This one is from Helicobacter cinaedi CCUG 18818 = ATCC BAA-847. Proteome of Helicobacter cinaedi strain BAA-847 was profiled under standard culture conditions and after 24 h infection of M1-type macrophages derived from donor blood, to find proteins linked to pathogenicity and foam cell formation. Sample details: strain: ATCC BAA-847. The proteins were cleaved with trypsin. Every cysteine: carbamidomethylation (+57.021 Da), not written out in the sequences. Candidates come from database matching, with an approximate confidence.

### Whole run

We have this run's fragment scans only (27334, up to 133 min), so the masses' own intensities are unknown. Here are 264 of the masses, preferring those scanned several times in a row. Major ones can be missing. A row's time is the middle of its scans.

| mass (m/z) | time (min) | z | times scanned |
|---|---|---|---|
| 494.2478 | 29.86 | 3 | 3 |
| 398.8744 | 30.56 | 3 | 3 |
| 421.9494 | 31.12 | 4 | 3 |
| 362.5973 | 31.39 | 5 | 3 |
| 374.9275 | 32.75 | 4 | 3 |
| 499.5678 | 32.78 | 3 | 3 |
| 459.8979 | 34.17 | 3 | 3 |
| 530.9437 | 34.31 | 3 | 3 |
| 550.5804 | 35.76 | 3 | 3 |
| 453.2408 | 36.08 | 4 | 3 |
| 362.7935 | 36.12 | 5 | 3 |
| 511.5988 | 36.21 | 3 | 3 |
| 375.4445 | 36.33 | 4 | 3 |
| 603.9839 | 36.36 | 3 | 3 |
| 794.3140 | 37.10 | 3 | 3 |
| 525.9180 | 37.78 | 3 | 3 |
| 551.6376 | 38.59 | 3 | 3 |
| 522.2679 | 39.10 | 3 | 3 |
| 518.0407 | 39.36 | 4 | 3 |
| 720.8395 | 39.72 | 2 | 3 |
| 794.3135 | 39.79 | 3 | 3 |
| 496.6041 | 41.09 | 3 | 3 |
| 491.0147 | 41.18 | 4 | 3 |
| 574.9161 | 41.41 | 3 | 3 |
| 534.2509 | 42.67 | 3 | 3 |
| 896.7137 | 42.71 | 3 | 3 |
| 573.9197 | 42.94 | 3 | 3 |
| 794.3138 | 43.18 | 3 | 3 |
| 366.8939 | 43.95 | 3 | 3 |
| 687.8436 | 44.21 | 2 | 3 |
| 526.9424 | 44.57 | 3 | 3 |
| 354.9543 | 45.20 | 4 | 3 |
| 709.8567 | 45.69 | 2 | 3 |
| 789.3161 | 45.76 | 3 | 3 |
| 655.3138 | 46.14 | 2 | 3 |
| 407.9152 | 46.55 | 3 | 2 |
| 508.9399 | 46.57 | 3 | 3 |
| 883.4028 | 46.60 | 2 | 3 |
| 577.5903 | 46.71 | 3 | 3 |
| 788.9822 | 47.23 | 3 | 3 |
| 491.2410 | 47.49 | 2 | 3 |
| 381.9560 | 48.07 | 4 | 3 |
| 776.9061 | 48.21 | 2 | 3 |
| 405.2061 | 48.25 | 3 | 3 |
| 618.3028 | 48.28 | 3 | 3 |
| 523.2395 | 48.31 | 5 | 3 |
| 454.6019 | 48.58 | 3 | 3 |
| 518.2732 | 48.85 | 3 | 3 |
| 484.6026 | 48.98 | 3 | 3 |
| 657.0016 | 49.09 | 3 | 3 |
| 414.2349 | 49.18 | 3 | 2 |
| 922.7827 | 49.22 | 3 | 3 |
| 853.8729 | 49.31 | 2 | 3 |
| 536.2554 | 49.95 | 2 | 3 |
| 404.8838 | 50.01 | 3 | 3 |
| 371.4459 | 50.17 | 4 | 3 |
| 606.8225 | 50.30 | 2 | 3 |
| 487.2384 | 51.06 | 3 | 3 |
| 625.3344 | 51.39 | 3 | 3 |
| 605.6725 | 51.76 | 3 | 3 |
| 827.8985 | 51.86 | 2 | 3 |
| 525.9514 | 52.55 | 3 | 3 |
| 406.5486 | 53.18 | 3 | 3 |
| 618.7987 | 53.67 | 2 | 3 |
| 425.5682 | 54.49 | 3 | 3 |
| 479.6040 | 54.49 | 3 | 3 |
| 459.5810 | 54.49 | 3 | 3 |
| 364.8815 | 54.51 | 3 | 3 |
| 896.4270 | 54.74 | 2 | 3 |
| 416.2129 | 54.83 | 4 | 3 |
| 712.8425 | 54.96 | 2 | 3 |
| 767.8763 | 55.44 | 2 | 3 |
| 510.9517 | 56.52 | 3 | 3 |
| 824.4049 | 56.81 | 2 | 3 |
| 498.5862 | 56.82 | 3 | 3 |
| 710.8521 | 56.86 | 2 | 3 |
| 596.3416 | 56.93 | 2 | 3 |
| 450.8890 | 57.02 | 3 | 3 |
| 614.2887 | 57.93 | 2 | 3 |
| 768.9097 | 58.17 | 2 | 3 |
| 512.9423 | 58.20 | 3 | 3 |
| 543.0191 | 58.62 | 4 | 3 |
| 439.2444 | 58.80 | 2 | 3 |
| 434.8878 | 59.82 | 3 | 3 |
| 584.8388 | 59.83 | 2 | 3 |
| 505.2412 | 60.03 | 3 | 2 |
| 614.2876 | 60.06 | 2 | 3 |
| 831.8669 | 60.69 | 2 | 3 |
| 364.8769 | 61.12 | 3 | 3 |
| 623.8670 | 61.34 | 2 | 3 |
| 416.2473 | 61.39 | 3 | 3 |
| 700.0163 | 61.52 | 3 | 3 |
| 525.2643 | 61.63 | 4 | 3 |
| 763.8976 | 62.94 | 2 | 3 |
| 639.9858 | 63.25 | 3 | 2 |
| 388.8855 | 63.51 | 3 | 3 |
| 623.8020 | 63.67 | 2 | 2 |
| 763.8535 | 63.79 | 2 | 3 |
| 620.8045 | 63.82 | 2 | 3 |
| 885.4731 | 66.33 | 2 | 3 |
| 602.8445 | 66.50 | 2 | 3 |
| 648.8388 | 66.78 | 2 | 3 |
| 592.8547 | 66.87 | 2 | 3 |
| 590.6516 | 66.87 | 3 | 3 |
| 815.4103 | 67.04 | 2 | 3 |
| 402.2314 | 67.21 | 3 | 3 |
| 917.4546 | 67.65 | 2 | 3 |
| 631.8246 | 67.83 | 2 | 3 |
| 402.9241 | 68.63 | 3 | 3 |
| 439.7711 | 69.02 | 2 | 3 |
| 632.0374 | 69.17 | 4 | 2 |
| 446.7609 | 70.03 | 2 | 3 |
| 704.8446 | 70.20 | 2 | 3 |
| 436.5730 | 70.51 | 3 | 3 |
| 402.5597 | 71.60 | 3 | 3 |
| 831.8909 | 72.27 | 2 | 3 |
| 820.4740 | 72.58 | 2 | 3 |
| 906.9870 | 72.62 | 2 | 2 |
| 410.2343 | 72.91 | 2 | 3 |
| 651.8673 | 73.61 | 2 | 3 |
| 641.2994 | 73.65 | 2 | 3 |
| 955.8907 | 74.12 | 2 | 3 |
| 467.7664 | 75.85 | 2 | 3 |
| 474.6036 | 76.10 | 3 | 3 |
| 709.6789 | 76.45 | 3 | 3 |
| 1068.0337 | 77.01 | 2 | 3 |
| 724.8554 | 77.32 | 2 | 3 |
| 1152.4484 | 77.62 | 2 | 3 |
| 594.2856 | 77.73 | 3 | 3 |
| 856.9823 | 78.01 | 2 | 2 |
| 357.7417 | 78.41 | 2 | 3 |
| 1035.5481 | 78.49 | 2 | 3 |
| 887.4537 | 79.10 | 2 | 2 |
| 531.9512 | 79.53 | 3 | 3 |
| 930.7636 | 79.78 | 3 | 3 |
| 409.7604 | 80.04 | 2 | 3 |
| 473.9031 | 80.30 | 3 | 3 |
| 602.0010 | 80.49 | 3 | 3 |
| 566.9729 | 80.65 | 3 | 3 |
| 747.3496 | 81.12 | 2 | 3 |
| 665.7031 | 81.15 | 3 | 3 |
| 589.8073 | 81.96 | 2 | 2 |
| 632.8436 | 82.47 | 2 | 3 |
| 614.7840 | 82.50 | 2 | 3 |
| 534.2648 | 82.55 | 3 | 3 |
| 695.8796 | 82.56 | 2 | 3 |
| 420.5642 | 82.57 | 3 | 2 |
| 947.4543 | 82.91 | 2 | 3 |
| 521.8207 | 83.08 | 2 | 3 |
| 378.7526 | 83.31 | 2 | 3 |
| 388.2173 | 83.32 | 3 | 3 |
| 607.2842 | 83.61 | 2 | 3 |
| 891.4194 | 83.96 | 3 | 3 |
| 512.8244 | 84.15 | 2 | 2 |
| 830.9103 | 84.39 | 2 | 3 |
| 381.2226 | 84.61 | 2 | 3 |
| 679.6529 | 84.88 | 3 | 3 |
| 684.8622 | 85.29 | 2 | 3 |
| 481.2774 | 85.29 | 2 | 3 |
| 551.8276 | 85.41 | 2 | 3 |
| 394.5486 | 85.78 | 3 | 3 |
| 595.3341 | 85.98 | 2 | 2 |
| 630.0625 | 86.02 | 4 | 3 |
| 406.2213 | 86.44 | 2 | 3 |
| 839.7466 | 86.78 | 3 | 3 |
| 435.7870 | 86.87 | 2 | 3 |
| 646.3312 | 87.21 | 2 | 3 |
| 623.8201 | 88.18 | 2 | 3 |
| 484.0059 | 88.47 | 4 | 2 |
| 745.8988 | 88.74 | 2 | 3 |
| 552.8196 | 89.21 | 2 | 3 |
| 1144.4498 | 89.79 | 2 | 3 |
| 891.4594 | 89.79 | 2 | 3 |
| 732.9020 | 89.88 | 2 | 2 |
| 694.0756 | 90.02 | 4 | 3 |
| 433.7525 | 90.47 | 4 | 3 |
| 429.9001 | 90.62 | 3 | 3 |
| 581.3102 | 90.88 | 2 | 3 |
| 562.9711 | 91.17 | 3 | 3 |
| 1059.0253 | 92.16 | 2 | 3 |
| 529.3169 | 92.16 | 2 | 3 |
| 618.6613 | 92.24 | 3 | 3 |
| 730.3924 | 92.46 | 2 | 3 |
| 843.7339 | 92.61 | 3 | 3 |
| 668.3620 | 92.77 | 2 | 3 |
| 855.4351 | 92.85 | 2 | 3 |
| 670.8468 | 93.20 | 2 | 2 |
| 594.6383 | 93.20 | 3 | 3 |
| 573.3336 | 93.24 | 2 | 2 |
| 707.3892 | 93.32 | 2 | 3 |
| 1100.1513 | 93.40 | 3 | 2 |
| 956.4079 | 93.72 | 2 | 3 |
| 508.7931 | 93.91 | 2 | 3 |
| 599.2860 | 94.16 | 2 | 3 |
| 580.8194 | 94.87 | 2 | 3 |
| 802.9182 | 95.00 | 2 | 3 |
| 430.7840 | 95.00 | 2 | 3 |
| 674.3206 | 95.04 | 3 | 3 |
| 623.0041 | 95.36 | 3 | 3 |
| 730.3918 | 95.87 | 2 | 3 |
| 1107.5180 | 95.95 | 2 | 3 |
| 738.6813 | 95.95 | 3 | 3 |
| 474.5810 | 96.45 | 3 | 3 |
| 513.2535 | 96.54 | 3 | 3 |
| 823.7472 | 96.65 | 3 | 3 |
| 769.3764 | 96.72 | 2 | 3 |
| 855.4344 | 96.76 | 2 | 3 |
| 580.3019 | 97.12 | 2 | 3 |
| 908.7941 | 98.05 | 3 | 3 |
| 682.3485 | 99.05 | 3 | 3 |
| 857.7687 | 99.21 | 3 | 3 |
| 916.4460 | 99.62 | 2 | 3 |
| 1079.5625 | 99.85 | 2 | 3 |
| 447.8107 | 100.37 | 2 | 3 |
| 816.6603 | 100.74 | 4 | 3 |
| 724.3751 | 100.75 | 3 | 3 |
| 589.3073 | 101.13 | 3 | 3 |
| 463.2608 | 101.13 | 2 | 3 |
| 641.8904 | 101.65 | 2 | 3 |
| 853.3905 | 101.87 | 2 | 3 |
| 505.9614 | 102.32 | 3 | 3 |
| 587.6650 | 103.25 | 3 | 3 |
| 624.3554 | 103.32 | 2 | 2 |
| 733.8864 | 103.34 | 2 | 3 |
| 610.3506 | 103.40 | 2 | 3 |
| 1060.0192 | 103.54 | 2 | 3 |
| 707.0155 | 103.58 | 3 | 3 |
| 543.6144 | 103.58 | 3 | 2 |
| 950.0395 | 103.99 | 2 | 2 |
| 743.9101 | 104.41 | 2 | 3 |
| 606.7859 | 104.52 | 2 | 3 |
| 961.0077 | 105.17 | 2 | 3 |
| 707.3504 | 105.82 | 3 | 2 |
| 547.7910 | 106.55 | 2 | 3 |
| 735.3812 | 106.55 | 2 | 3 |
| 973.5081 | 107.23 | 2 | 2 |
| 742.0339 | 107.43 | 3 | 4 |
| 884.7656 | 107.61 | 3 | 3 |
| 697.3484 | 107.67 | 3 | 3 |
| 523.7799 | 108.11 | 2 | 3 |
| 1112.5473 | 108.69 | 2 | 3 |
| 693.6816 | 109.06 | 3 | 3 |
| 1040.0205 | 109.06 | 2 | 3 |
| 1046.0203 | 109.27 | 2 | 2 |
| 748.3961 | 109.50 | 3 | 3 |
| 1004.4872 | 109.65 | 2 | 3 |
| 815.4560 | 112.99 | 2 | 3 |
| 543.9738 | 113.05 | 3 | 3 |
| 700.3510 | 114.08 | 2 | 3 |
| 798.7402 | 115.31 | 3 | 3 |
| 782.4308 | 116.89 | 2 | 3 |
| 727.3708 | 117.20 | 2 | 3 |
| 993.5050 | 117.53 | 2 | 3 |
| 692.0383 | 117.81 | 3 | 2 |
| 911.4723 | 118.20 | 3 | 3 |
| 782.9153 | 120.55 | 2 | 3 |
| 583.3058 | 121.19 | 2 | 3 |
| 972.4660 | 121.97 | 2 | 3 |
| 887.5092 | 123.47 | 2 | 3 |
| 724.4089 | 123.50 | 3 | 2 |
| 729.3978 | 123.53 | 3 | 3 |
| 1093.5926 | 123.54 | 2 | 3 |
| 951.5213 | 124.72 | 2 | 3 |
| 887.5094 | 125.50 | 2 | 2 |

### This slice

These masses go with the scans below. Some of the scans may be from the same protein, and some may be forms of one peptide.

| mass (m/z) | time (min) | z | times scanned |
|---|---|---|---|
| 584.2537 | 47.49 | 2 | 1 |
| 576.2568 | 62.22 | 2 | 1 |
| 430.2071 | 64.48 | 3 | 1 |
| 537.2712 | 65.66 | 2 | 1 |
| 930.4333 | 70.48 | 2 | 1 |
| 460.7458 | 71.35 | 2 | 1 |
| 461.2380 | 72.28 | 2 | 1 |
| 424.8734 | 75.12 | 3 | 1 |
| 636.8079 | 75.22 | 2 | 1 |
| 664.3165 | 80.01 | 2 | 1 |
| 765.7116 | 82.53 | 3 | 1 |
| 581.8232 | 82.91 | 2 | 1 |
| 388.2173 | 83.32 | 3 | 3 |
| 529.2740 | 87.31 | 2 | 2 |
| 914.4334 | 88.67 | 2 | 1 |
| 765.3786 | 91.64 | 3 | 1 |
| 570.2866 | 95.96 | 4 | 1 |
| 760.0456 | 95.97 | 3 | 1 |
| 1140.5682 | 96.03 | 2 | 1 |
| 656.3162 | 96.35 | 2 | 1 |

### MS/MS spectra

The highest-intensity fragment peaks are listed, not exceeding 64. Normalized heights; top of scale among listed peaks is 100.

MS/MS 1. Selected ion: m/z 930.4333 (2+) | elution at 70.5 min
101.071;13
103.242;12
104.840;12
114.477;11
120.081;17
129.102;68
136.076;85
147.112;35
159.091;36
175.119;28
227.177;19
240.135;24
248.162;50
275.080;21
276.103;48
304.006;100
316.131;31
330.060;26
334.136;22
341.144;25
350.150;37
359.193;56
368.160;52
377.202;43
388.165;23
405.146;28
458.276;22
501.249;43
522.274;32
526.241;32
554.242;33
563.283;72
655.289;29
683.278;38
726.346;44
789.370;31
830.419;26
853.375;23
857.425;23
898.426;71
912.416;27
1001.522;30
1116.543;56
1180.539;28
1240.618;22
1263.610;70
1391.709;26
Fragment assignments: 175.119 -> y1 +R; 522.274 -> y4 +SIM[Oxidation]; 853.375 -> y7 +SED; 276.103 -> b2 +M[Oxidation]Q; 405.146 -> b3 +E; 458.276 -> y4-CH4SO; 341.144 -> b3-CH4SO; 101.071 -> immonium Q; 120.081 -> immonium F
Best candidate: M[Oxidation]QEKFDVISEDSIM[Oxidation]R [0.90]

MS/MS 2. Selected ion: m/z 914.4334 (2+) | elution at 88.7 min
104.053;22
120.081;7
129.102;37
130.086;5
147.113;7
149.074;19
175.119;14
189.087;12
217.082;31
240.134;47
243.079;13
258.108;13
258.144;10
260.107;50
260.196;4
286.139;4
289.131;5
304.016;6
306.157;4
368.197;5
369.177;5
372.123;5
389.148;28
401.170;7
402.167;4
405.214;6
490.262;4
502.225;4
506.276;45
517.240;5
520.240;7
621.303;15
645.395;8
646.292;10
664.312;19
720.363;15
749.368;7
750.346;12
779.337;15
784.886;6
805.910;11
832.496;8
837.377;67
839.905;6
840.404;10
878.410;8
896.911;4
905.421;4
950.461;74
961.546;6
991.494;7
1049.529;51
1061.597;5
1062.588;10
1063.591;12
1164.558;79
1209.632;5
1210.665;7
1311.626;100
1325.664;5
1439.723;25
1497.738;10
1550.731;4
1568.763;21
Fragment assignments: 175.119 -> y1 +R; 306.157 -> y2 +M; 506.276 -> y4 +SI; 621.303 -> y5 +D; 750.346 -> y6 +E; 837.377 -> y7 +S; 950.461 -> y8 +I; 1049.529 -> y9 +V; 1164.558 -> y10 +D; 1311.626 -> y11 +F; 1439.723 -> y12 +K; 720.363 -> y12²⁺; 1568.763 -> y13 +E; 784.886 -> y13²⁺; 260.107 -> b2 +MQ; 389.148 -> b3 +E; 517.240 -> b4 +K; 664.312 -> b5 +F; 779.337 -> b6 +D; 878.410 -> b7 +V; 991.494 -> b8 +I; 289.131 -> y2-NH3; 839.905 -> y14-H2O²⁺; 840.404 -> y14-NH3²⁺; 243.079 -> b2-NH3; 372.123 -> b3-NH3; 189.087 -> int(SE-CO); 217.082 -> int(SE); 240.134 -> int(EK-H2O); 258.108 -> int(QE); 258.144 -> int(EK); 405.214 -> int(EKF); 520.240 -> int(EKFD); 104.053 -> immonium M; 120.081 -> immonium F
Best candidate: MQEKFDVISEDSIMR [0.99]

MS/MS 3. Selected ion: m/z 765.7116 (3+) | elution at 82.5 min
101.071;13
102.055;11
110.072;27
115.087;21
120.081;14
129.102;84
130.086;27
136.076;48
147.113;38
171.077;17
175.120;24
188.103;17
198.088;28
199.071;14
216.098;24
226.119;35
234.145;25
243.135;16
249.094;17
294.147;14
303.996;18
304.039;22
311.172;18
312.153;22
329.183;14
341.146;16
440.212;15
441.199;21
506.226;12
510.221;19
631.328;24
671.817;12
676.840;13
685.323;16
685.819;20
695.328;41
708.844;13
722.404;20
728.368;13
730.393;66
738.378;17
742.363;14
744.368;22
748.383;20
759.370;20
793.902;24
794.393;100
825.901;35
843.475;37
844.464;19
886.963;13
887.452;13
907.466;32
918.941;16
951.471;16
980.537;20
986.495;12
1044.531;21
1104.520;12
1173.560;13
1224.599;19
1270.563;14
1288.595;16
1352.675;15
Fragment assignments: 175.120 -> y1 +R; 695.328 -> y5; 794.393 -> y6 +V; 907.466 -> y7 +I; 1044.531 -> y8 +H; 1173.560 -> y9 +E; 1288.595 -> y10 +D; 708.844 -> y11²⁺ +K; 744.368 -> y12²⁺ +A; 825.901 -> y13²⁺ +Y; 918.941 -> y15²⁺ +SV; 216.098 -> b2 +QS; 329.183 -> b3 +L; 730.393 -> y6-CH4SO; 843.475 -> y7-CH4SO; 980.537 -> y8-CH4SO; 1224.599 -> y10-CH4SO; 793.902 -> y13-CH4SO²⁺; 198.088 -> b2-H2O; 199.071 -> b2-NH3; 311.172 -> b3-H2O; 312.153 -> b3-NH3; 440.212 -> b4-H2O; 441.199 -> b4-NH3; 1104.520 -> b10-NH3; 685.323 -> b12-H2O²⁺; 685.819 -> b12-NH3²⁺; 742.363 -> b13-NH3²⁺; 101.071 -> a1; 188.103 -> a2; 759.370 -> prec-H2O³⁺; 243.135 -> int(LE); 102.055 -> immonium E; 110.072 -> immonium H; 136.076 -> immonium Y
Best candidate: QSLESVYAKDEHIVMIM[Oxidation]ER with an M+1 precursor [0.70]; or QSLESVYAKDEHIVM[Oxidation]IMER with an M+1 precursor [0.25]
Too few site-determining ions to place the modification firmly.

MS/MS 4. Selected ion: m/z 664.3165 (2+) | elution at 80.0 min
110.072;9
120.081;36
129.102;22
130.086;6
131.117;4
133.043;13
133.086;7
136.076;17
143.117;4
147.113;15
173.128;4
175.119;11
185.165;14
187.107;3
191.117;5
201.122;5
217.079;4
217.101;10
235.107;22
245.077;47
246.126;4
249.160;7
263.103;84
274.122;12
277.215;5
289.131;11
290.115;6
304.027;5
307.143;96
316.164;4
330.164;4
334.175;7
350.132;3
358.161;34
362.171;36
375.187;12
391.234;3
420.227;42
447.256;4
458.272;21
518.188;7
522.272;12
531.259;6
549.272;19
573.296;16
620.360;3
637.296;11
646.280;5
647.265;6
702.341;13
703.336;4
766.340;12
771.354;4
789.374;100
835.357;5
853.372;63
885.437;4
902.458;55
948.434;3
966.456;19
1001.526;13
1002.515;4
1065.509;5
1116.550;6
Compared with scan 1, this peptide measures about 532.23 Da lighter. Recurring here: that scan's y1, y4 and y7.
Fragment assignments: 175.119 -> y1 +R; 522.272 -> y4 +SIM[Oxidation]; 637.296 -> y5 +D; 766.340 -> y6 +E; 853.372 -> y7 +S; 966.456 -> y8 +I; 263.103 -> b2 +FD; 362.171 -> b3 +V; 458.272 -> y4-CH4SO; 573.296 -> y5-CH4SO; 702.341 -> y6-CH4SO; 789.374 -> y7-CH4SO; 835.357 -> y7-H2O; 902.458 -> y8-CH4SO; 1001.526 -> y9-CH4SO; 1116.550 -> y10-CH4SO; 235.107 -> a2; 334.175 -> a3; 330.164 -> int(ISE); 120.081 -> immonium F
Best candidate: FDVISEDSIM[Oxidation]R [0.99]

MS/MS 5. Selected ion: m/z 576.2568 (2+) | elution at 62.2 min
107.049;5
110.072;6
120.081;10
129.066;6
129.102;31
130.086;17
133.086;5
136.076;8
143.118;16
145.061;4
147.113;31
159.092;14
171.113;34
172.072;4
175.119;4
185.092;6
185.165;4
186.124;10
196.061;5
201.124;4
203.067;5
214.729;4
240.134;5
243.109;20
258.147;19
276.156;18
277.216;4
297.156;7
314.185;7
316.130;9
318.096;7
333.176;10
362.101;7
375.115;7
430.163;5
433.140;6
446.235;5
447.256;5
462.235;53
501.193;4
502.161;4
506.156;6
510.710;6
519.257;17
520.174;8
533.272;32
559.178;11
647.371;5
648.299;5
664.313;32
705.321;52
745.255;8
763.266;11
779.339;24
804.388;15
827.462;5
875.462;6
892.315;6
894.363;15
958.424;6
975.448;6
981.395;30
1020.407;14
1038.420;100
Fragment assignments: 147.113 -> y1 +K; 276.156 -> y2 +E; 462.235 -> y3 +W; 533.272 -> y4 +A; 664.313 -> y5 +M; 779.339 -> y6 +D; 894.363 -> y7 +D; 981.395 -> y8 +S; 1038.420 -> y9 +G; 171.113 -> b2 +IG; 258.147 -> b3 +S; 129.102 -> y1-H2O; 130.086 -> y1-NH3; 1020.407 -> y9-H2O; 510.710 -> y9-H2O²⁺; 240.134 -> b3-H2O; 143.118 -> a2; 145.061 -> int(GS); 203.067 -> int(SD); 316.130 -> int(WE); 318.096 -> int(SDD); 362.101 -> int(DDM); 375.115 -> int(GSDD); 433.140 -> int(DDMA); 159.092 -> immonium W
Best candidate: IGSDDMAWEK [0.99]

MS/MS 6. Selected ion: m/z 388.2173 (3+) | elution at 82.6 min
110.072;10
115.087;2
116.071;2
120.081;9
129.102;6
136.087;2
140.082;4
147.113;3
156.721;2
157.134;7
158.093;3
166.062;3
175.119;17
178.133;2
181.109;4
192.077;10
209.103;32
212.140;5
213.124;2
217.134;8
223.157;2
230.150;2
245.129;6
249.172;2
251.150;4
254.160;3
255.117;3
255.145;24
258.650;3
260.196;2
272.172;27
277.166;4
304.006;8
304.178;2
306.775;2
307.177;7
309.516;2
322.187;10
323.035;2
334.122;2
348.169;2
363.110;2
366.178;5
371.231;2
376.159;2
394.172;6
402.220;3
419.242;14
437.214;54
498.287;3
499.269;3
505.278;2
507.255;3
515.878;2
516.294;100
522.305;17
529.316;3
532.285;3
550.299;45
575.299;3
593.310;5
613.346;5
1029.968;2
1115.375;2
Fragment assignments: 175.119 -> y1 +R; 272.172 -> y2 +P; 419.242 -> y3 +F; 516.294 -> y4 +P; 258.650 -> y4²⁺; 613.346 -> y5 +P; 307.177 -> y5²⁺; 209.103 -> b2 +AH; 322.187 -> b3 +L; 437.214 -> b4 +D; 550.299 -> b5 +L; 158.093 -> y1-NH3; 254.160 -> y2-H2O; 255.145 -> y2-NH3; 499.269 -> y4-NH3; 304.178 -> b3-H2O; 532.285 -> b5-H2O; 181.109 -> a2; 522.305 -> a5; 217.134 -> int(PF-CO); 223.157 -> int(HL-CO); 245.129 -> int(PF); 251.150 -> int(HL); 366.178 -> int(HLD); 110.072 -> immonium H; 120.081 -> immonium F
Best candidate: AHLDLPPFPR [0.99]

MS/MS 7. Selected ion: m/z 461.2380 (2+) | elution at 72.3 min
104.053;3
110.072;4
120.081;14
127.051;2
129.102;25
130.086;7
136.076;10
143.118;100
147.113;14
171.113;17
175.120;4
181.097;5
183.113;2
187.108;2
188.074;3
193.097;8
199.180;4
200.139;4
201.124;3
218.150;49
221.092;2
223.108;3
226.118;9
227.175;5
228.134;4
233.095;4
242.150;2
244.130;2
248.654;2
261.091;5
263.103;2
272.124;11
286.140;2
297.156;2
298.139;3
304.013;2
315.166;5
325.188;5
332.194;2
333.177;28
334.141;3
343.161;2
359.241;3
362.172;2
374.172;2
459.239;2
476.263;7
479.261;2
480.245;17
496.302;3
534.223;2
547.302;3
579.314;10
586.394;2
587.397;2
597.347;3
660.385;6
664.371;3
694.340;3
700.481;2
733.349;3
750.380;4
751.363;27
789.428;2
Fragment assignments: 147.113 -> y1 +K; 218.150 -> y2 +A; 333.177 -> y3 +N[Deamidated]; 480.245 -> y4 +F; 579.314 -> y5 +V; 694.340 -> y6 +D; 751.363 -> y7 +G; 171.113 -> b2 +GL; 228.134 -> b3 +G; 343.161 -> b4 +D; 129.102 -> y1-H2O; 130.086 -> y1-NH3; 201.124 -> y2-NH3; 315.166 -> y3-H2O; 733.349 -> y7-H2O; 143.118 -> a2; 200.139 -> a3; 263.103 -> int(FN[Deamidated]); 272.124 -> int(GDV); 286.140 -> int(LGD); 334.141 -> int(FN[Deamidated]A); 362.172 -> int(DVF); 120.081 -> immonium F
Best candidate: GLGDVFN[Deamidated]AK [0.99]

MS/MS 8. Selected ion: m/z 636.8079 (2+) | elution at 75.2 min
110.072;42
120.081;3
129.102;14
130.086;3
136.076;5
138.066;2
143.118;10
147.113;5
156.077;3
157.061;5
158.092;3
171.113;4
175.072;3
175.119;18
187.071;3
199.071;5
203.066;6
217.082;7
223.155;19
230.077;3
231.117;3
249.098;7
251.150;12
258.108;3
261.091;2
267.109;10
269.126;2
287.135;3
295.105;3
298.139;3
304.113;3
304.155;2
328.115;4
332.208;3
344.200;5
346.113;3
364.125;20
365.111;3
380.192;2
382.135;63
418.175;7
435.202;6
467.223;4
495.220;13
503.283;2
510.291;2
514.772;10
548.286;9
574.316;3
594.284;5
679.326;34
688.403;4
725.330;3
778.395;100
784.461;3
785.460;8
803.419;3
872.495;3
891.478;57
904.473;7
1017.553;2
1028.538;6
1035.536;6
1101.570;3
Fragment assignments: 175.119 -> y1 +R; 435.202 -> y3 +ME; 548.286 -> y4 +I; 679.326 -> y5 +M; 778.395 -> y6 +V; 891.478 -> y7 +I; 1028.538 -> y8 +H; 514.772 -> y8²⁺; 382.135 -> b3 +DEH; 495.220 -> b4 +I; 594.284 -> b5 +V; 725.330 -> b6 +M; 158.092 -> y1-NH3; 287.135 -> y2-NH3; 418.175 -> y3-NH3; 364.125 -> b3-H2O; 217.082 -> a2; 467.223 -> a4; 223.155 -> int(HI-CO); 231.117 -> int(VM); 249.098 -> int(EH-H2O); 251.150 -> int(HI); 261.091 -> int(ME); 267.109 -> int(EH); 344.200 -> int(IVM); 380.192 -> int(EHI); 110.072 -> immonium H
Best candidate: DEHIVMIMER [0.99]

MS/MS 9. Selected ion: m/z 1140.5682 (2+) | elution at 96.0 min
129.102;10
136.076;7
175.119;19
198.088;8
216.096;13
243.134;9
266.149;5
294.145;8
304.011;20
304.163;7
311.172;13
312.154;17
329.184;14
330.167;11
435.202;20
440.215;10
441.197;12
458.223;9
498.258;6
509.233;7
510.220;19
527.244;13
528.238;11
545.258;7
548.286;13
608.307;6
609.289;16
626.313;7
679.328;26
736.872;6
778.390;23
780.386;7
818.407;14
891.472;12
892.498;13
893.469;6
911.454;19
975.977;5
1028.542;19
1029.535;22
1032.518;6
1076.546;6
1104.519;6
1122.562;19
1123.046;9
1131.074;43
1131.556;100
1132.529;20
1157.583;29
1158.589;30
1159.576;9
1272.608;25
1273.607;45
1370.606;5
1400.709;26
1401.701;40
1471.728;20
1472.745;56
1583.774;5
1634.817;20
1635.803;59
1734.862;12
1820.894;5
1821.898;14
Fragment assignments: 175.119 -> y1 +R; 304.163 -> y2 +E; 435.202 -> y3 +M; 548.286 -> y4 +I; 679.328 -> y5 +M; 778.390 -> y6 +V; 891.472 -> y7 +I; 1028.542 -> y8 +H; 1157.583 -> y9 +E; 1272.608 -> y10 +D; 1400.709 -> y11 +K; 1471.728 -> y12 +A; 1634.817 -> y13 +Y; 1820.894 -> y15 +SV; 216.096 -> b2 +QS; 329.184 -> b3 +L; 458.223 -> b4 +E; 545.258 -> b5 +S; 198.088 -> b2-H2O; 311.172 -> b3-H2O; 312.154 -> b3-NH3; 440.215 -> b4-H2O; 441.197 -> b4-NH3; 527.244 -> b5-H2O; 528.238 -> b5-NH3; 626.313 -> b6-H2O; 1104.519 -> b10-NH3; 1370.606 -> b12-NH3; 330.167 -> int(SLE); 136.076 -> immonium Y; 1158.589 -> y9 iso1; 1273.607 -> y10 iso1; 1401.701 -> y11 iso1; 1821.898 -> y15 iso1
Best candidate: QSLESVYAKDEHIVMIMER with an M+2 precursor [0.99]

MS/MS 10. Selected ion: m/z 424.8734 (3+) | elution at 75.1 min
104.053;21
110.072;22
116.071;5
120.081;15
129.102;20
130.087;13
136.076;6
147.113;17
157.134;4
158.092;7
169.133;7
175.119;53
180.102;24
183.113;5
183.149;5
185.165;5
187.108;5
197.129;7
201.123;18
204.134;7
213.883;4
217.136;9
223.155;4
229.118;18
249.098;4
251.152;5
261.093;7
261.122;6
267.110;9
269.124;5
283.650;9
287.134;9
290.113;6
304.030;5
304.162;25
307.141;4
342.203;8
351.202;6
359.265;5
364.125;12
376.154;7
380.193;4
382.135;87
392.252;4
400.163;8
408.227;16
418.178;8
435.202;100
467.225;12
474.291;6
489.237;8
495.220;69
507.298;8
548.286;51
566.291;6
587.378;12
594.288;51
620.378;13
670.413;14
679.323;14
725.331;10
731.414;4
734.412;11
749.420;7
The same neutral mass as scan 8, in a different charge state and at about the same time. Recurring here: that scan's b3, b4, b5, b6, y1, y3, y4 and y5.
Fragment assignments: 175.119 -> y1 +R; 304.162 -> y2 +E; 435.202 -> y3 +M; 548.286 -> y4 +I; 679.323 -> y5 +M; 382.135 -> b3 +DEH; 495.220 -> b4 +I; 594.288 -> b5 +V; 725.331 -> b6 +M; 158.092 -> y1-NH3; 287.134 -> y2-NH3; 418.178 -> y3-NH3; 364.125 -> b3-H2O; 467.225 -> a4; 566.291 -> a5; 223.155 -> int(HI-CO); 249.098 -> int(EH-H2O); 251.152 -> int(HI); 267.110 -> int(EH); 380.193 -> int(EHI); 104.053 -> immonium M; 110.072 -> immonium H
Best candidate: DEHIVMIMER [0.99]
Likely co-fragmented peptide: IM[Oxidation]IDLVK, 2+, precursor 424.25. Ions: 147.113 -> y1; 359.265 -> y3; 474.291 -> y4; 489.237 -> b4; 587.378 -> y5; 734.412 -> y6

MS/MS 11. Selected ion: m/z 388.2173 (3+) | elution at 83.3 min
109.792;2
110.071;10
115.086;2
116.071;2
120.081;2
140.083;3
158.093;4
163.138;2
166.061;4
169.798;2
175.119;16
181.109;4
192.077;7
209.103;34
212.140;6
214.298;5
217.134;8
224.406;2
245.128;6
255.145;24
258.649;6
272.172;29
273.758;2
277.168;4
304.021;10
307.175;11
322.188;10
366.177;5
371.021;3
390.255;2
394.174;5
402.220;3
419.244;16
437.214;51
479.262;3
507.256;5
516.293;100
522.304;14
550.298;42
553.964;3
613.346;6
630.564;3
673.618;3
The same precursor as scan 6. Recurring here: that scan's b5, y1, y2, y3, y4, y4²⁺, y5 and y5²⁺.
Fragment assignments: 175.119 -> y1 +R; 272.172 -> y2 +P; 419.244 -> y3 +F; 516.293 -> y4 +P; 258.649 -> y4²⁺; 613.346 -> y5 +P; 307.175 -> y5²⁺; 209.103 -> b2 +AH; 322.188 -> b3 +L; 437.214 -> b4 +D; 550.298 -> b5 +L; 158.093 -> y1-NH3; 255.145 -> y2-NH3; 181.109 -> a2; 522.304 -> a5; 217.134 -> int(PF-CO); 245.128 -> int(PF); 366.177 -> int(HLD); 479.262 -> int(HLDL); 110.071 -> immonium H; 120.081 -> immonium F
Best candidate: AHLDLPPFPR [0.99]

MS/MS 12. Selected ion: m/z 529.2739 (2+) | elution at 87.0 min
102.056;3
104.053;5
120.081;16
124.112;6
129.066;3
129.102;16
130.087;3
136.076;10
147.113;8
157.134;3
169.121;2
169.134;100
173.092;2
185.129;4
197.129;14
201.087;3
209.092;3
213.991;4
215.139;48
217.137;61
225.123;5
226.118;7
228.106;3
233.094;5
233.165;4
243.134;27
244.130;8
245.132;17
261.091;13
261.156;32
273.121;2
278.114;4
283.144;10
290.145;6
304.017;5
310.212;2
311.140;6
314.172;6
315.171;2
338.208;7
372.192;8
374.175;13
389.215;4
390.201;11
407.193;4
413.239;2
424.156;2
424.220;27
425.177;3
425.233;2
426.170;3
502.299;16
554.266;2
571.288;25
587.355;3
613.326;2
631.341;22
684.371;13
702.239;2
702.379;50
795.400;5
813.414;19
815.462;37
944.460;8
Fragment assignments: 147.113 -> y1 +K; 261.156 -> y2 +N; 424.220 -> y3 +Y; 571.288 -> y4 +F; 684.371 -> y5 +I; 813.414 -> y6 +E; 944.460 -> y7 +M; 245.132 -> b2 +LM; 374.175 -> b3 +E; 129.102 -> y1-H2O; 130.087 -> y1-NH3; 244.130 -> y2-NH3; 407.193 -> y3-NH3; 554.266 -> y4-NH3; 795.400 -> y6-H2O; 217.137 -> a2; 372.192 -> int(EIF-H2O); 390.201 -> int(EIF); 102.056 -> immonium E; 104.053 -> immonium M; 120.081 -> immonium F; 136.076 -> immonium Y
Best candidate: LMEIFYNK [0.99]
Likely co-fragmented peptide: EIIAELVRD, 2+, precursor 529.30. Ions: 243.134 -> b2; 290.145 -> y2; 389.215 -> y3; 502.299 -> y4; 631.341 -> y5; 702.379 -> y6; 815.462 -> y7

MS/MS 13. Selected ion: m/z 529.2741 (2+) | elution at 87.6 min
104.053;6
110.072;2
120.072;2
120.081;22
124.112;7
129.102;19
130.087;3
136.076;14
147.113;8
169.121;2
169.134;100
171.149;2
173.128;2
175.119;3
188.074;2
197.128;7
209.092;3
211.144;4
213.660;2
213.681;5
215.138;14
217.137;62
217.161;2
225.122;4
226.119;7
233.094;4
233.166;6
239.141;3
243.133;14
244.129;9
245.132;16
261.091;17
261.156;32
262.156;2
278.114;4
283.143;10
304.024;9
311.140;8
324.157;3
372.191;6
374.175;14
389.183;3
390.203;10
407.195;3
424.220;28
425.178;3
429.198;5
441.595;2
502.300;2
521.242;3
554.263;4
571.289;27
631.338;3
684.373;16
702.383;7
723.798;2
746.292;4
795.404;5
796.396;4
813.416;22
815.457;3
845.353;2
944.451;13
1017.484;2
Same precursor as scan 12. The peaks in common include scan 12's b3, y1, y2, y3, y4, y5, y6 and y7.
Fragment assignments: 147.113 -> y1 +K; 261.156 -> y2 +N; 424.220 -> y3 +Y; 571.289 -> y4 +F; 684.373 -> y5 +I; 813.416 -> y6 +E; 944.451 -> y7 +M; 245.132 -> b2 +LM; 374.175 -> b3 +E; 129.102 -> y1-H2O; 130.087 -> y1-NH3; 244.129 -> y2-NH3; 407.195 -> y3-NH3; 554.263 -> y4-NH3; 795.404 -> y6-H2O; 796.396 -> y6-NH3; 217.137 -> a2; 215.138 -> int(EI-CO); 225.122 -> int(EI-H2O); 233.094 -> int(ME-CO); 243.133 -> int(EI); 261.091 -> int(ME); 278.114 -> int(YN); 283.143 -> int(FY-CO); 311.140 -> int(FY); 372.191 -> int(EIF-H2O); 390.203 -> int(EIF); 521.242 -> int(MEIF); 104.053 -> immonium M; 120.081 -> immonium F; 136.076 -> immonium Y
Best candidate: LMEIFYNK [0.99]

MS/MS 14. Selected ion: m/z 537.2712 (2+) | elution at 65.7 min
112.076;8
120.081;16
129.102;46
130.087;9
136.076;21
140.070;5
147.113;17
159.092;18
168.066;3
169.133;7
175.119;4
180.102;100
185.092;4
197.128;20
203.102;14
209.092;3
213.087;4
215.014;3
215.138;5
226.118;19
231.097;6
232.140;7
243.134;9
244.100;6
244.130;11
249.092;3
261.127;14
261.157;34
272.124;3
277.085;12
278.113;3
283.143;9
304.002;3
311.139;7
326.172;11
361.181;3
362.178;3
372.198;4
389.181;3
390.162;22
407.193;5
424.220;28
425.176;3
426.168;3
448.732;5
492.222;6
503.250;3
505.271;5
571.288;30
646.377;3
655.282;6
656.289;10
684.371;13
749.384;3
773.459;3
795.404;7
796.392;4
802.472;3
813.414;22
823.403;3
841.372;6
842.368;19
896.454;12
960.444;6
Relative to scan 13, this peptide measures about 15.99 Da heavier. Shared peaks include scan 13's y1, y2, y3, y4, y5 and y6. Shifted by that mass: scan 13's b2 to 261.127, y7 to 960.444.
Fragment assignments: 147.113 -> y1 +K; 261.157 -> y2 +N; 424.220 -> y3 +Y; 571.288 -> y4 +F; 684.371 -> y5 +I; 813.414 -> y6 +E; 960.444 -> y7 +M[Oxidation]; 261.127 -> b2 +LM[Oxidation]; 503.250 -> b4 +EI; 129.102 -> y1-H2O; 130.087 -> y1-NH3; 244.130 -> y2-NH3; 407.193 -> y3-NH3; 795.404 -> y6-H2O; 796.392 -> y6-NH3; 896.454 -> y7-CH4SO; 197.128 -> b2-CH4SO; 326.172 -> b3-CH4SO; 749.384 -> b6-CH4SO; 362.178 -> a3; 505.271 -> prec-CH4SO²⁺; 120.081 -> immonium F; 136.076 -> immonium Y
Best candidate: LM[Oxidation]EIFYNK [0.99]

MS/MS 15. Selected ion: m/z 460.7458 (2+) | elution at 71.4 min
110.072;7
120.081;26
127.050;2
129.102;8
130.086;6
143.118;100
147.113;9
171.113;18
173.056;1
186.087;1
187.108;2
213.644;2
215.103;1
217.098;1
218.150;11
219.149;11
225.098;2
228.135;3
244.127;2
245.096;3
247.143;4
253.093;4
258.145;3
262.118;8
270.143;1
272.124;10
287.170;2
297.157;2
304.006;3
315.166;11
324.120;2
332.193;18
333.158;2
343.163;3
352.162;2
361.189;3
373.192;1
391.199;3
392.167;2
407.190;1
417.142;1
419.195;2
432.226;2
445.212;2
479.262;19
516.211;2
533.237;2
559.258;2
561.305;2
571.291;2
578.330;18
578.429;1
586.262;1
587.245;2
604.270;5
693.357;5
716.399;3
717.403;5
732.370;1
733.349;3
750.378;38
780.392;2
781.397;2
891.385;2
Against scan 7, the neutral mass is about 0.98 Da lighter. Recurring here: that scan's b2, b3, b4, y1 and y2. Shifted by that mass: scan 7's y3 to 332.193, y4 to 479.262, y5 to 578.330, y6 to 693.357, y7 to 750.378.
Fragment assignments: 147.113 -> y1 +K; 218.150 -> y2 +A; 332.193 -> y3 +N; 479.262 -> y4 +F; 578.330 -> y5 +V; 693.357 -> y6 +D; 750.378 -> y7 +G; 171.113 -> b2 +GL; 228.135 -> b3 +G; 343.163 -> b4 +D; 129.102 -> y1-H2O; 130.086 -> y1-NH3; 315.166 -> y3-NH3; 561.305 -> y5-NH3; 732.370 -> y7-H2O; 733.349 -> y7-NH3; 571.291 -> b6-H2O; 143.118 -> a2; 173.056 -> int(GD); 186.087 -> int(NA); 187.108 -> int(DV-CO); 215.103 -> int(DV); 219.149 -> int(VF-CO); 247.143 -> int(VF); 262.118 -> int(FN); 272.124 -> int(GDV); 333.158 -> int(FNA); 361.189 -> int(VFN); 419.195 -> int(GDVF); 432.226 -> int(VFNA); 120.081 -> immonium F
Best candidate: GLGDVFNAK [0.99]

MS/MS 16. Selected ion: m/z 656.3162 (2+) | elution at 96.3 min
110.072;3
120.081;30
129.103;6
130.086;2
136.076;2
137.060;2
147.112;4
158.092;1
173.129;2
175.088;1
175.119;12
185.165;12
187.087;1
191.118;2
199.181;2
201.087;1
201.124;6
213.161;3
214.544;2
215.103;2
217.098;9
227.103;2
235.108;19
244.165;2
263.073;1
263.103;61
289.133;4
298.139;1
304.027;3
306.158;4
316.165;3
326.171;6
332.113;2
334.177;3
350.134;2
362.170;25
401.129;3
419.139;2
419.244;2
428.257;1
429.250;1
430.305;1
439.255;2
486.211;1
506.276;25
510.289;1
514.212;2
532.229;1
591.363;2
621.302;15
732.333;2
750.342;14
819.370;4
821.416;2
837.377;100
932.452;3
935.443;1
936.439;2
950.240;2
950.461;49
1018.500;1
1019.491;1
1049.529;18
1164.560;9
Against scan 4, the neutral mass is about 16.00 Da lighter. Recurring here: that scan's b2, b3 and y1. Shifted by that mass: scan 4's y4 to 506.276, y5 to 621.302, y6 to 750.342, y7 to 837.377, y8 to 950.461.
Fragment assignments: 175.119 -> y1 +R; 306.158 -> y2 +M; 419.244 -> y3 +I; 506.276 -> y4 +S; 621.302 -> y5 +D; 750.342 -> y6 +E; 837.377 -> y7 +S; 950.461 -> y8 +I; 1049.529 -> y9 +V; 1164.560 -> y10 +D; 263.103 -> b2 +FD; 362.170 -> b3 +V; 158.092 -> y1-NH3; 289.133 -> y2-NH3; 732.333 -> y6-H2O; 819.370 -> y7-H2O; 932.452 -> y8-H2O; 235.108 -> a2; 334.177 -> a3; 173.129 -> int(IS-CO); 185.165 -> int(VI-CO); 201.124 -> int(IS); 213.161 -> int(VI); 215.103 -> int(DV); 419.139 -> int(SEDS); 120.081 -> immonium F
Best candidate: FDVISEDSIMR [0.99]

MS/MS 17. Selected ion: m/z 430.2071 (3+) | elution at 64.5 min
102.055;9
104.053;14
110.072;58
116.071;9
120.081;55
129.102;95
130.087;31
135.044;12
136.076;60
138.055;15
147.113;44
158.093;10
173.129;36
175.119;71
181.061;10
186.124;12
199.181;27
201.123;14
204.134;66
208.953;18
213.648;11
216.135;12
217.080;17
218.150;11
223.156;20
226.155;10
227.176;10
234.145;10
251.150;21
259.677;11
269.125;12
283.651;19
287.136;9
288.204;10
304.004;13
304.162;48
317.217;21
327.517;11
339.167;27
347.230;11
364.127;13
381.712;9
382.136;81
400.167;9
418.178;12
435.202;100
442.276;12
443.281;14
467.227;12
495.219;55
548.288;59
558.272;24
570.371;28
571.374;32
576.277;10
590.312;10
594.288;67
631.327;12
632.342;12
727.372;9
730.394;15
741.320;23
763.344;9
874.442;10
Against scan 8, this peptide measures about 16.00 Da heavier. Shared peaks include scan 8's b3, b4, b5, y1, y3 and y4. Shifted by that mass: that scan's b6 to 741.320.
Fragment assignments: 175.119 -> y1 +R; 304.162 -> y2 +E; 435.202 -> y3 +M; 548.288 -> y4 +I; 382.136 -> b3 +DEH; 495.219 -> b4 +I; 594.288 -> b5 +V; 741.320 -> b6 +M[Oxidation]; 158.093 -> y1-NH3; 287.136 -> y2-NH3; 418.178 -> y3-NH3; 631.327 -> y5-CH4SO; 730.394 -> y6-CH4SO; 364.127 -> b3-H2O; 576.277 -> b5-H2O; 217.080 -> a2; 467.227 -> a4; 223.156 -> int(HI-CO); 251.150 -> int(HI); 102.055 -> immonium E; 104.053 -> immonium M; 110.072 -> immonium H
Best candidate: DEHIVM[Oxidation]IMER [0.99]

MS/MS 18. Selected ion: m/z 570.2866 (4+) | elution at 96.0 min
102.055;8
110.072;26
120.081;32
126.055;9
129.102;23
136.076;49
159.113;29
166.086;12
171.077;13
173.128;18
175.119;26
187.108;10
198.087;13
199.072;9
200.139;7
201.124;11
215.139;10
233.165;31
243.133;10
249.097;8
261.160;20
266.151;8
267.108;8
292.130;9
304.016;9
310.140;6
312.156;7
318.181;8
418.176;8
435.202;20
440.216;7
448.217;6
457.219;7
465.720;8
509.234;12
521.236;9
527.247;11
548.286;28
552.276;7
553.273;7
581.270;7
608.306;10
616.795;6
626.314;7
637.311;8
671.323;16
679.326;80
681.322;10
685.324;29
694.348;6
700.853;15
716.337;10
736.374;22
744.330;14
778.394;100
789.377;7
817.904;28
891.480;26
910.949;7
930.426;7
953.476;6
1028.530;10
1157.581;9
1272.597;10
Against scan 8, the neutral mass is about 1005.52 Da heavier. The peaks in common include scan 8's y1, y3, y4, y5, y6, y7 and y8.
Fragment assignments: 175.119 -> y1 +R; 435.202 -> y3 +ME; 548.286 -> y4 +I; 679.326 -> y5 +M; 778.394 -> y6 +V; 891.480 -> y7 +I; 1028.530 -> y8 +H; 1157.581 -> y9 +E; 1272.597 -> y10 +D; 700.853 -> y11²⁺ +K; 736.374 -> y12²⁺ +A; 817.904 -> y13²⁺ +Y; 910.949 -> y15²⁺ +SV; 418.176 -> y3-NH3; 198.087 -> b2-H2O; 199.072 -> b2-NH3; 312.156 -> b3-NH3; 440.216 -> b4-H2O; 527.247 -> b5-H2O; 626.314 -> b6-H2O; 789.377 -> b7-H2O; 552.276 -> b10-H2O²⁺; 616.795 -> b11-H2O²⁺; 685.324 -> b12-H2O²⁺; 159.113 -> int(SV-CO); 173.128 -> int(SL-CO); 187.108 -> int(SV); 200.139 -> int(AK); 201.124 -> int(SL); 215.139 -> int(LE-CO); 243.133 -> int(LE); 249.097 -> int(EH-H2O); 267.108 -> int(EH); 102.055 -> immonium E; 110.072 -> immonium H; 136.076 -> immonium Y
Best candidate: QSLESVYAKDEHIVMIMER [0.99]

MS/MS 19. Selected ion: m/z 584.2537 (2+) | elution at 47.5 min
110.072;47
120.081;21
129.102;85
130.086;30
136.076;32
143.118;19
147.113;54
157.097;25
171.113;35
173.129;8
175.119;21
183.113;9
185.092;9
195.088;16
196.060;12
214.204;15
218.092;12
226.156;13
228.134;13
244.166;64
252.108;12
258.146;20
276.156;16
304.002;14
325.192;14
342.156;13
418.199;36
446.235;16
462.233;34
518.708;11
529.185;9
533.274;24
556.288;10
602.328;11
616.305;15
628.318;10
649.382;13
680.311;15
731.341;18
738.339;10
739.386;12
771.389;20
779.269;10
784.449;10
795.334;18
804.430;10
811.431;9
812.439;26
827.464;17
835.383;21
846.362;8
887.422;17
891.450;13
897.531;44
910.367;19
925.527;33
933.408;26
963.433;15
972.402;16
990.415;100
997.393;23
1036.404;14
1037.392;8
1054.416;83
Compared with scan 5, this peptide measures about 15.99 Da heavier. Recurring here: that scan's b2, b3, y1, y2, y3 and y4. Moved by the same mass: that scan's y5 to 680.311, y6 to 795.334, y7 to 910.367, y8 to 997.393, y9 to 1054.416.
Fragment assignments: 147.113 -> y1 +K; 276.156 -> y2 +E; 462.233 -> y3 +W; 533.274 -> y4 +A; 680.311 -> y5 +M[Oxidation]; 795.334 -> y6 +D; 910.367 -> y7 +D; 997.393 -> y8 +S; 1054.416 -> y9 +G; 171.113 -> b2 +IG; 258.146 -> b3 +S; 129.102 -> y1-H2O; 130.086 -> y1-NH3; 731.341 -> y6-CH4SO; 846.362 -> y7-CH4SO; 990.415 -> y9-CH4SO; 1036.404 -> y9-H2O; 1037.392 -> y9-NH3; 518.708 -> y9-H2O²⁺; 143.118 -> a2
Best candidate: IGSDDM[Oxidation]AWEK [0.99]

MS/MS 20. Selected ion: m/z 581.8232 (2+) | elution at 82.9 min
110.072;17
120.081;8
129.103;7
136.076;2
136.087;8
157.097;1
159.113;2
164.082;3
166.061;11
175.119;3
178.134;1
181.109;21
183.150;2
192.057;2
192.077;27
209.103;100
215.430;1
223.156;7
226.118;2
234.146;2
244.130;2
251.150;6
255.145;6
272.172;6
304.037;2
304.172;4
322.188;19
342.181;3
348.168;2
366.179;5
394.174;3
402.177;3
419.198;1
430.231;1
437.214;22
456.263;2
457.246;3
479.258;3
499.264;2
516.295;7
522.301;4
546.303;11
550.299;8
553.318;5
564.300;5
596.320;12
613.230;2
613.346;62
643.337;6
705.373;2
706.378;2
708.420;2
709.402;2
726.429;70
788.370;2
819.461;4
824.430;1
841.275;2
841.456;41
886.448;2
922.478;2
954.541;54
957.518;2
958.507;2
Same neutral mass as scan 6, in a different charge state and at about the same time. Shared peaks include scan 6's b2, b3, b4, b5, y1, y2, y4 and y5.
Fragment assignments: 175.119 -> y1 +R; 272.172 -> y2 +P; 516.295 -> y4 +PF; 613.346 -> y5 +P; 726.429 -> y6 +L; 841.456 -> y7 +D; 954.541 -> y8 +L; 546.303 -> y9²⁺ +H; 209.103 -> b2 +AH; 322.188 -> b3 +L; 437.214 -> b4 +D; 550.299 -> b5 +L; 255.145 -> y2-NH3; 499.264 -> y4-NH3; 596.320 -> y5-NH3; 709.402 -> y6-NH3; 824.430 -> y7-NH3; 181.109 -> a2; 522.301 -> a5; 223.156 -> int(HL-CO); 251.150 -> int(HL); 342.181 -> int(PPF); 366.179 -> int(HLD); 479.258 -> int(HLDL); 110.072 -> immonium H; 120.081 -> immonium F
Best candidate: AHLDLPPFPR [0.99]

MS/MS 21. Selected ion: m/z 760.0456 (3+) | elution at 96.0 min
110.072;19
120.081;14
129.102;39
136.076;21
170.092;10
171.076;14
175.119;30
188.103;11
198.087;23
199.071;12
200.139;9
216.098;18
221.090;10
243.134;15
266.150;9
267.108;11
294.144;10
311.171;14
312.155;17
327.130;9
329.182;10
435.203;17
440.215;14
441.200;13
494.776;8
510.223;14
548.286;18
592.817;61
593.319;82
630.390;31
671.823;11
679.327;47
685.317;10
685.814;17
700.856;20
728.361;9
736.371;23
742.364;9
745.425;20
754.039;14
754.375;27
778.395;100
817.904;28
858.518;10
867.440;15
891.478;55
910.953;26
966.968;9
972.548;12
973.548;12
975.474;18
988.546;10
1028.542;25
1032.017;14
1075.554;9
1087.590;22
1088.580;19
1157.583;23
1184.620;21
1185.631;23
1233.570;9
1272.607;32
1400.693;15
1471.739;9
Same neutral mass as scan 18, at another charge and at about the same time. Shared peaks include that scan's y7, y8, y9, y10, y11²⁺, y12²⁺, y13²⁺ and y15²⁺.
Fragment assignments: 175.119 -> y1 +R; 435.203 -> y3 +ME; 548.286 -> y4 +I; 679.327 -> y5 +M; 778.395 -> y6 +V; 891.478 -> y7 +I; 1028.542 -> y8 +H; 1157.583 -> y9 +E; 1272.607 -> y10 +D; 1400.693 -> y11 +K; 700.856 -> y11²⁺; 1471.739 -> y12 +A; 736.371 -> y12²⁺; 817.904 -> y13²⁺ +Y; 867.440 -> y14²⁺ +V; 910.953 -> y15²⁺ +S; 975.474 -> y16²⁺ +E; 1032.017 -> y17²⁺ +L; 216.098 -> b2 +QS; 329.182 -> b3 +L; 966.968 -> y16-NH3²⁺; 198.087 -> b2-H2O; 199.071 -> b2-NH3; 311.171 -> b3-H2O; 312.155 -> b3-NH3; 440.215 -> b4-H2O; 441.200 -> b4-NH3; 1233.570 -> b11-NH3; 685.317 -> b12-H2O²⁺; 685.814 -> b12-NH3²⁺; 742.364 -> b13-NH3²⁺; 188.103 -> a2; 754.039 -> prec-H2O³⁺; 754.375 -> prec-NH3³⁺; 200.139 -> int(AK); 243.134 -> int(LE); 267.108 -> int(EH); 110.072 -> immonium H; 136.076 -> immonium Y
Best candidate: QSLESVYAKDEHIVMIMER [0.99]

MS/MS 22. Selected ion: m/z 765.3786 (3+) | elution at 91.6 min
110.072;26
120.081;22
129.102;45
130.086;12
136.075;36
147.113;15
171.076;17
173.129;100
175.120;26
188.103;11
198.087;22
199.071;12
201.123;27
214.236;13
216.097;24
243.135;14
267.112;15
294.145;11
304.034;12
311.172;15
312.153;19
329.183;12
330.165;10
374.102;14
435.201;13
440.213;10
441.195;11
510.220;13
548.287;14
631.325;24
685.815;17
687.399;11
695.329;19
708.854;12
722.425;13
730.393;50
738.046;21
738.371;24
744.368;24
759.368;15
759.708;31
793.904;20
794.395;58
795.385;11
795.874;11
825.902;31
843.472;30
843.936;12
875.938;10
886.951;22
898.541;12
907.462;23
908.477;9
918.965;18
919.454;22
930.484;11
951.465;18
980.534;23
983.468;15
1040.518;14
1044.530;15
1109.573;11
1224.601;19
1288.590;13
Compared with scan 18, this peptide measures about 16.00 Da heavier. Recurring here: that scan's y1, y3 and y4. Shifted by that mass: that scan's y5 to 695.329, y6 to 794.395, y7 to 907.462, y8 to 1044.530, y10 to 1288.590.
Fragment assignments: 175.120 -> y1 +R; 435.201 -> y3 +ME; 548.287 -> y4 +I; 695.329 -> y5 +M[Oxidation]; 794.395 -> y6 +V; 907.462 -> y7 +I; 1044.530 -> y8 +H; 1288.590 -> y10 +DE; 708.854 -> y11²⁺ +K; 744.368 -> y12²⁺ +A; 825.902 -> y13²⁺ +Y; 918.965 -> y15²⁺ +SV; 983.468 -> y16²⁺ +E; 216.097 -> b2 +QS; 329.183 -> b3 +L; 631.325 -> y5-CH4SO; 730.393 -> y6-CH4SO; 843.472 -> y7-CH4SO; 980.534 -> y8-CH4SO; 1109.573 -> y9-CH4SO; 1224.601 -> y10-CH4SO; 793.904 -> y13-CH4SO²⁺; 886.951 -> y15-CH4SO²⁺; 198.087 -> b2-H2O; 199.071 -> b2-NH3; 311.172 -> b3-H2O; 312.153 -> b3-NH3; 440.213 -> b4-H2O; 441.195 -> b4-NH3; 685.815 -> b12-NH3²⁺; 188.103 -> a2; 759.368 -> prec-H2O³⁺; 759.708 -> prec-NH3³⁺; 173.129 -> int(SL-CO); 201.123 -> int(SL); 243.135 -> int(LE); 330.165 -> int(SLE); 110.072 -> immonium H; 136.075 -> immonium Y
Best candidate: QSLESVYAKDEHIVM[Oxidation]IMER [0.98]

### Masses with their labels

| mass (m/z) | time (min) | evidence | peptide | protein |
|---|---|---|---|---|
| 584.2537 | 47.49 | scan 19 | IGSDDM[Oxidation]AWEK | Group 3 truncated hemoglobin ctb (A0AAI8MMU9) |
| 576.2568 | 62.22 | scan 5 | IGSDDMAWEK | Group 3 truncated hemoglobin ctb (A0AAI8MMU9) |
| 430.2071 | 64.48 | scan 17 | DEHIVM[Oxidation]IMER | Group 3 truncated hemoglobin ctb (A0AAI8MMU9) |
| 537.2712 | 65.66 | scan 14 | LM[Oxidation]EIFYNK | Group 3 truncated hemoglobin ctb (A0AAI8MMU9) |
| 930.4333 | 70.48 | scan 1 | M[Oxidation]QEKFDVISEDSIM[Oxidation]R | Group 3 truncated hemoglobin ctb (A0AAI8MMU9) |
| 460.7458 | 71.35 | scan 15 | GLGDVFNAK | Group 3 truncated hemoglobin ctb (A0AAI8MMU9) |
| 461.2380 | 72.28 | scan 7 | GLGDVFN[Deamidated]AK | Group 3 truncated hemoglobin ctb (A0AAI8MMU9) |
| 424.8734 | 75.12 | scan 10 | DEHIVMIMER | Group 3 truncated hemoglobin ctb (A0AAI8MMU9) |
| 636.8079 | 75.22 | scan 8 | DEHIVMIMER | Group 3 truncated hemoglobin ctb (A0AAI8MMU9) |
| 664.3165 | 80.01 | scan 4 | FDVISEDSIM[Oxidation]R | Group 3 truncated hemoglobin ctb (A0AAI8MMU9) |
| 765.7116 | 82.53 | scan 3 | QSLESVYAKDEHIVMIM[Oxidation]ER with an M+1 precursor (site uncertain) | Group 3 truncated hemoglobin ctb (A0AAI8MMU9) |
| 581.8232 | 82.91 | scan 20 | AHLDLPPFPR | Group 3 truncated hemoglobin ctb (A0AAI8MMU9) |
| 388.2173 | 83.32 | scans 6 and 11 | AHLDLPPFPR | Group 3 truncated hemoglobin ctb (A0AAI8MMU9) |
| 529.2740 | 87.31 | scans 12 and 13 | LMEIFYNK | Group 3 truncated hemoglobin ctb (A0AAI8MMU9) |
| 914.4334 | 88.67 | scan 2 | MQEKFDVISEDSIMR | Group 3 truncated hemoglobin ctb (A0AAI8MMU9) |
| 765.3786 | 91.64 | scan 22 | QSLESVYAKDEHIVM[Oxidation]IMER | Group 3 truncated hemoglobin ctb (A0AAI8MMU9) |
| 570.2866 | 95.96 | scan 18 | QSLESVYAKDEHIVMIMER | Group 3 truncated hemoglobin ctb (A0AAI8MMU9) |
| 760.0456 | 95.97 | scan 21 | QSLESVYAKDEHIVMIMER | Group 3 truncated hemoglobin ctb (A0AAI8MMU9) |
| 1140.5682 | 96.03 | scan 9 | QSLESVYAKDEHIVMIMER with an M+2 precursor | Group 3 truncated hemoglobin ctb (A0AAI8MMU9) |
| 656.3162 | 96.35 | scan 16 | FDVISEDSIMR | Group 3 truncated hemoglobin ctb (A0AAI8MMU9) |

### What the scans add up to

- Scans 1, 2, 3, 4, 5, 6, 7, 8, 9, 10, 11, 12, 13, 14, 15, 16, 17, 18, 19, 20, 21 and 22: 8 peptides of Group 3 truncated hemoglobin ctb (HCBAA847_1280, A0AAI8MMU9). These scans cover residues 1-23, 30-48, 74-83 and 95-113 of its 134 residues.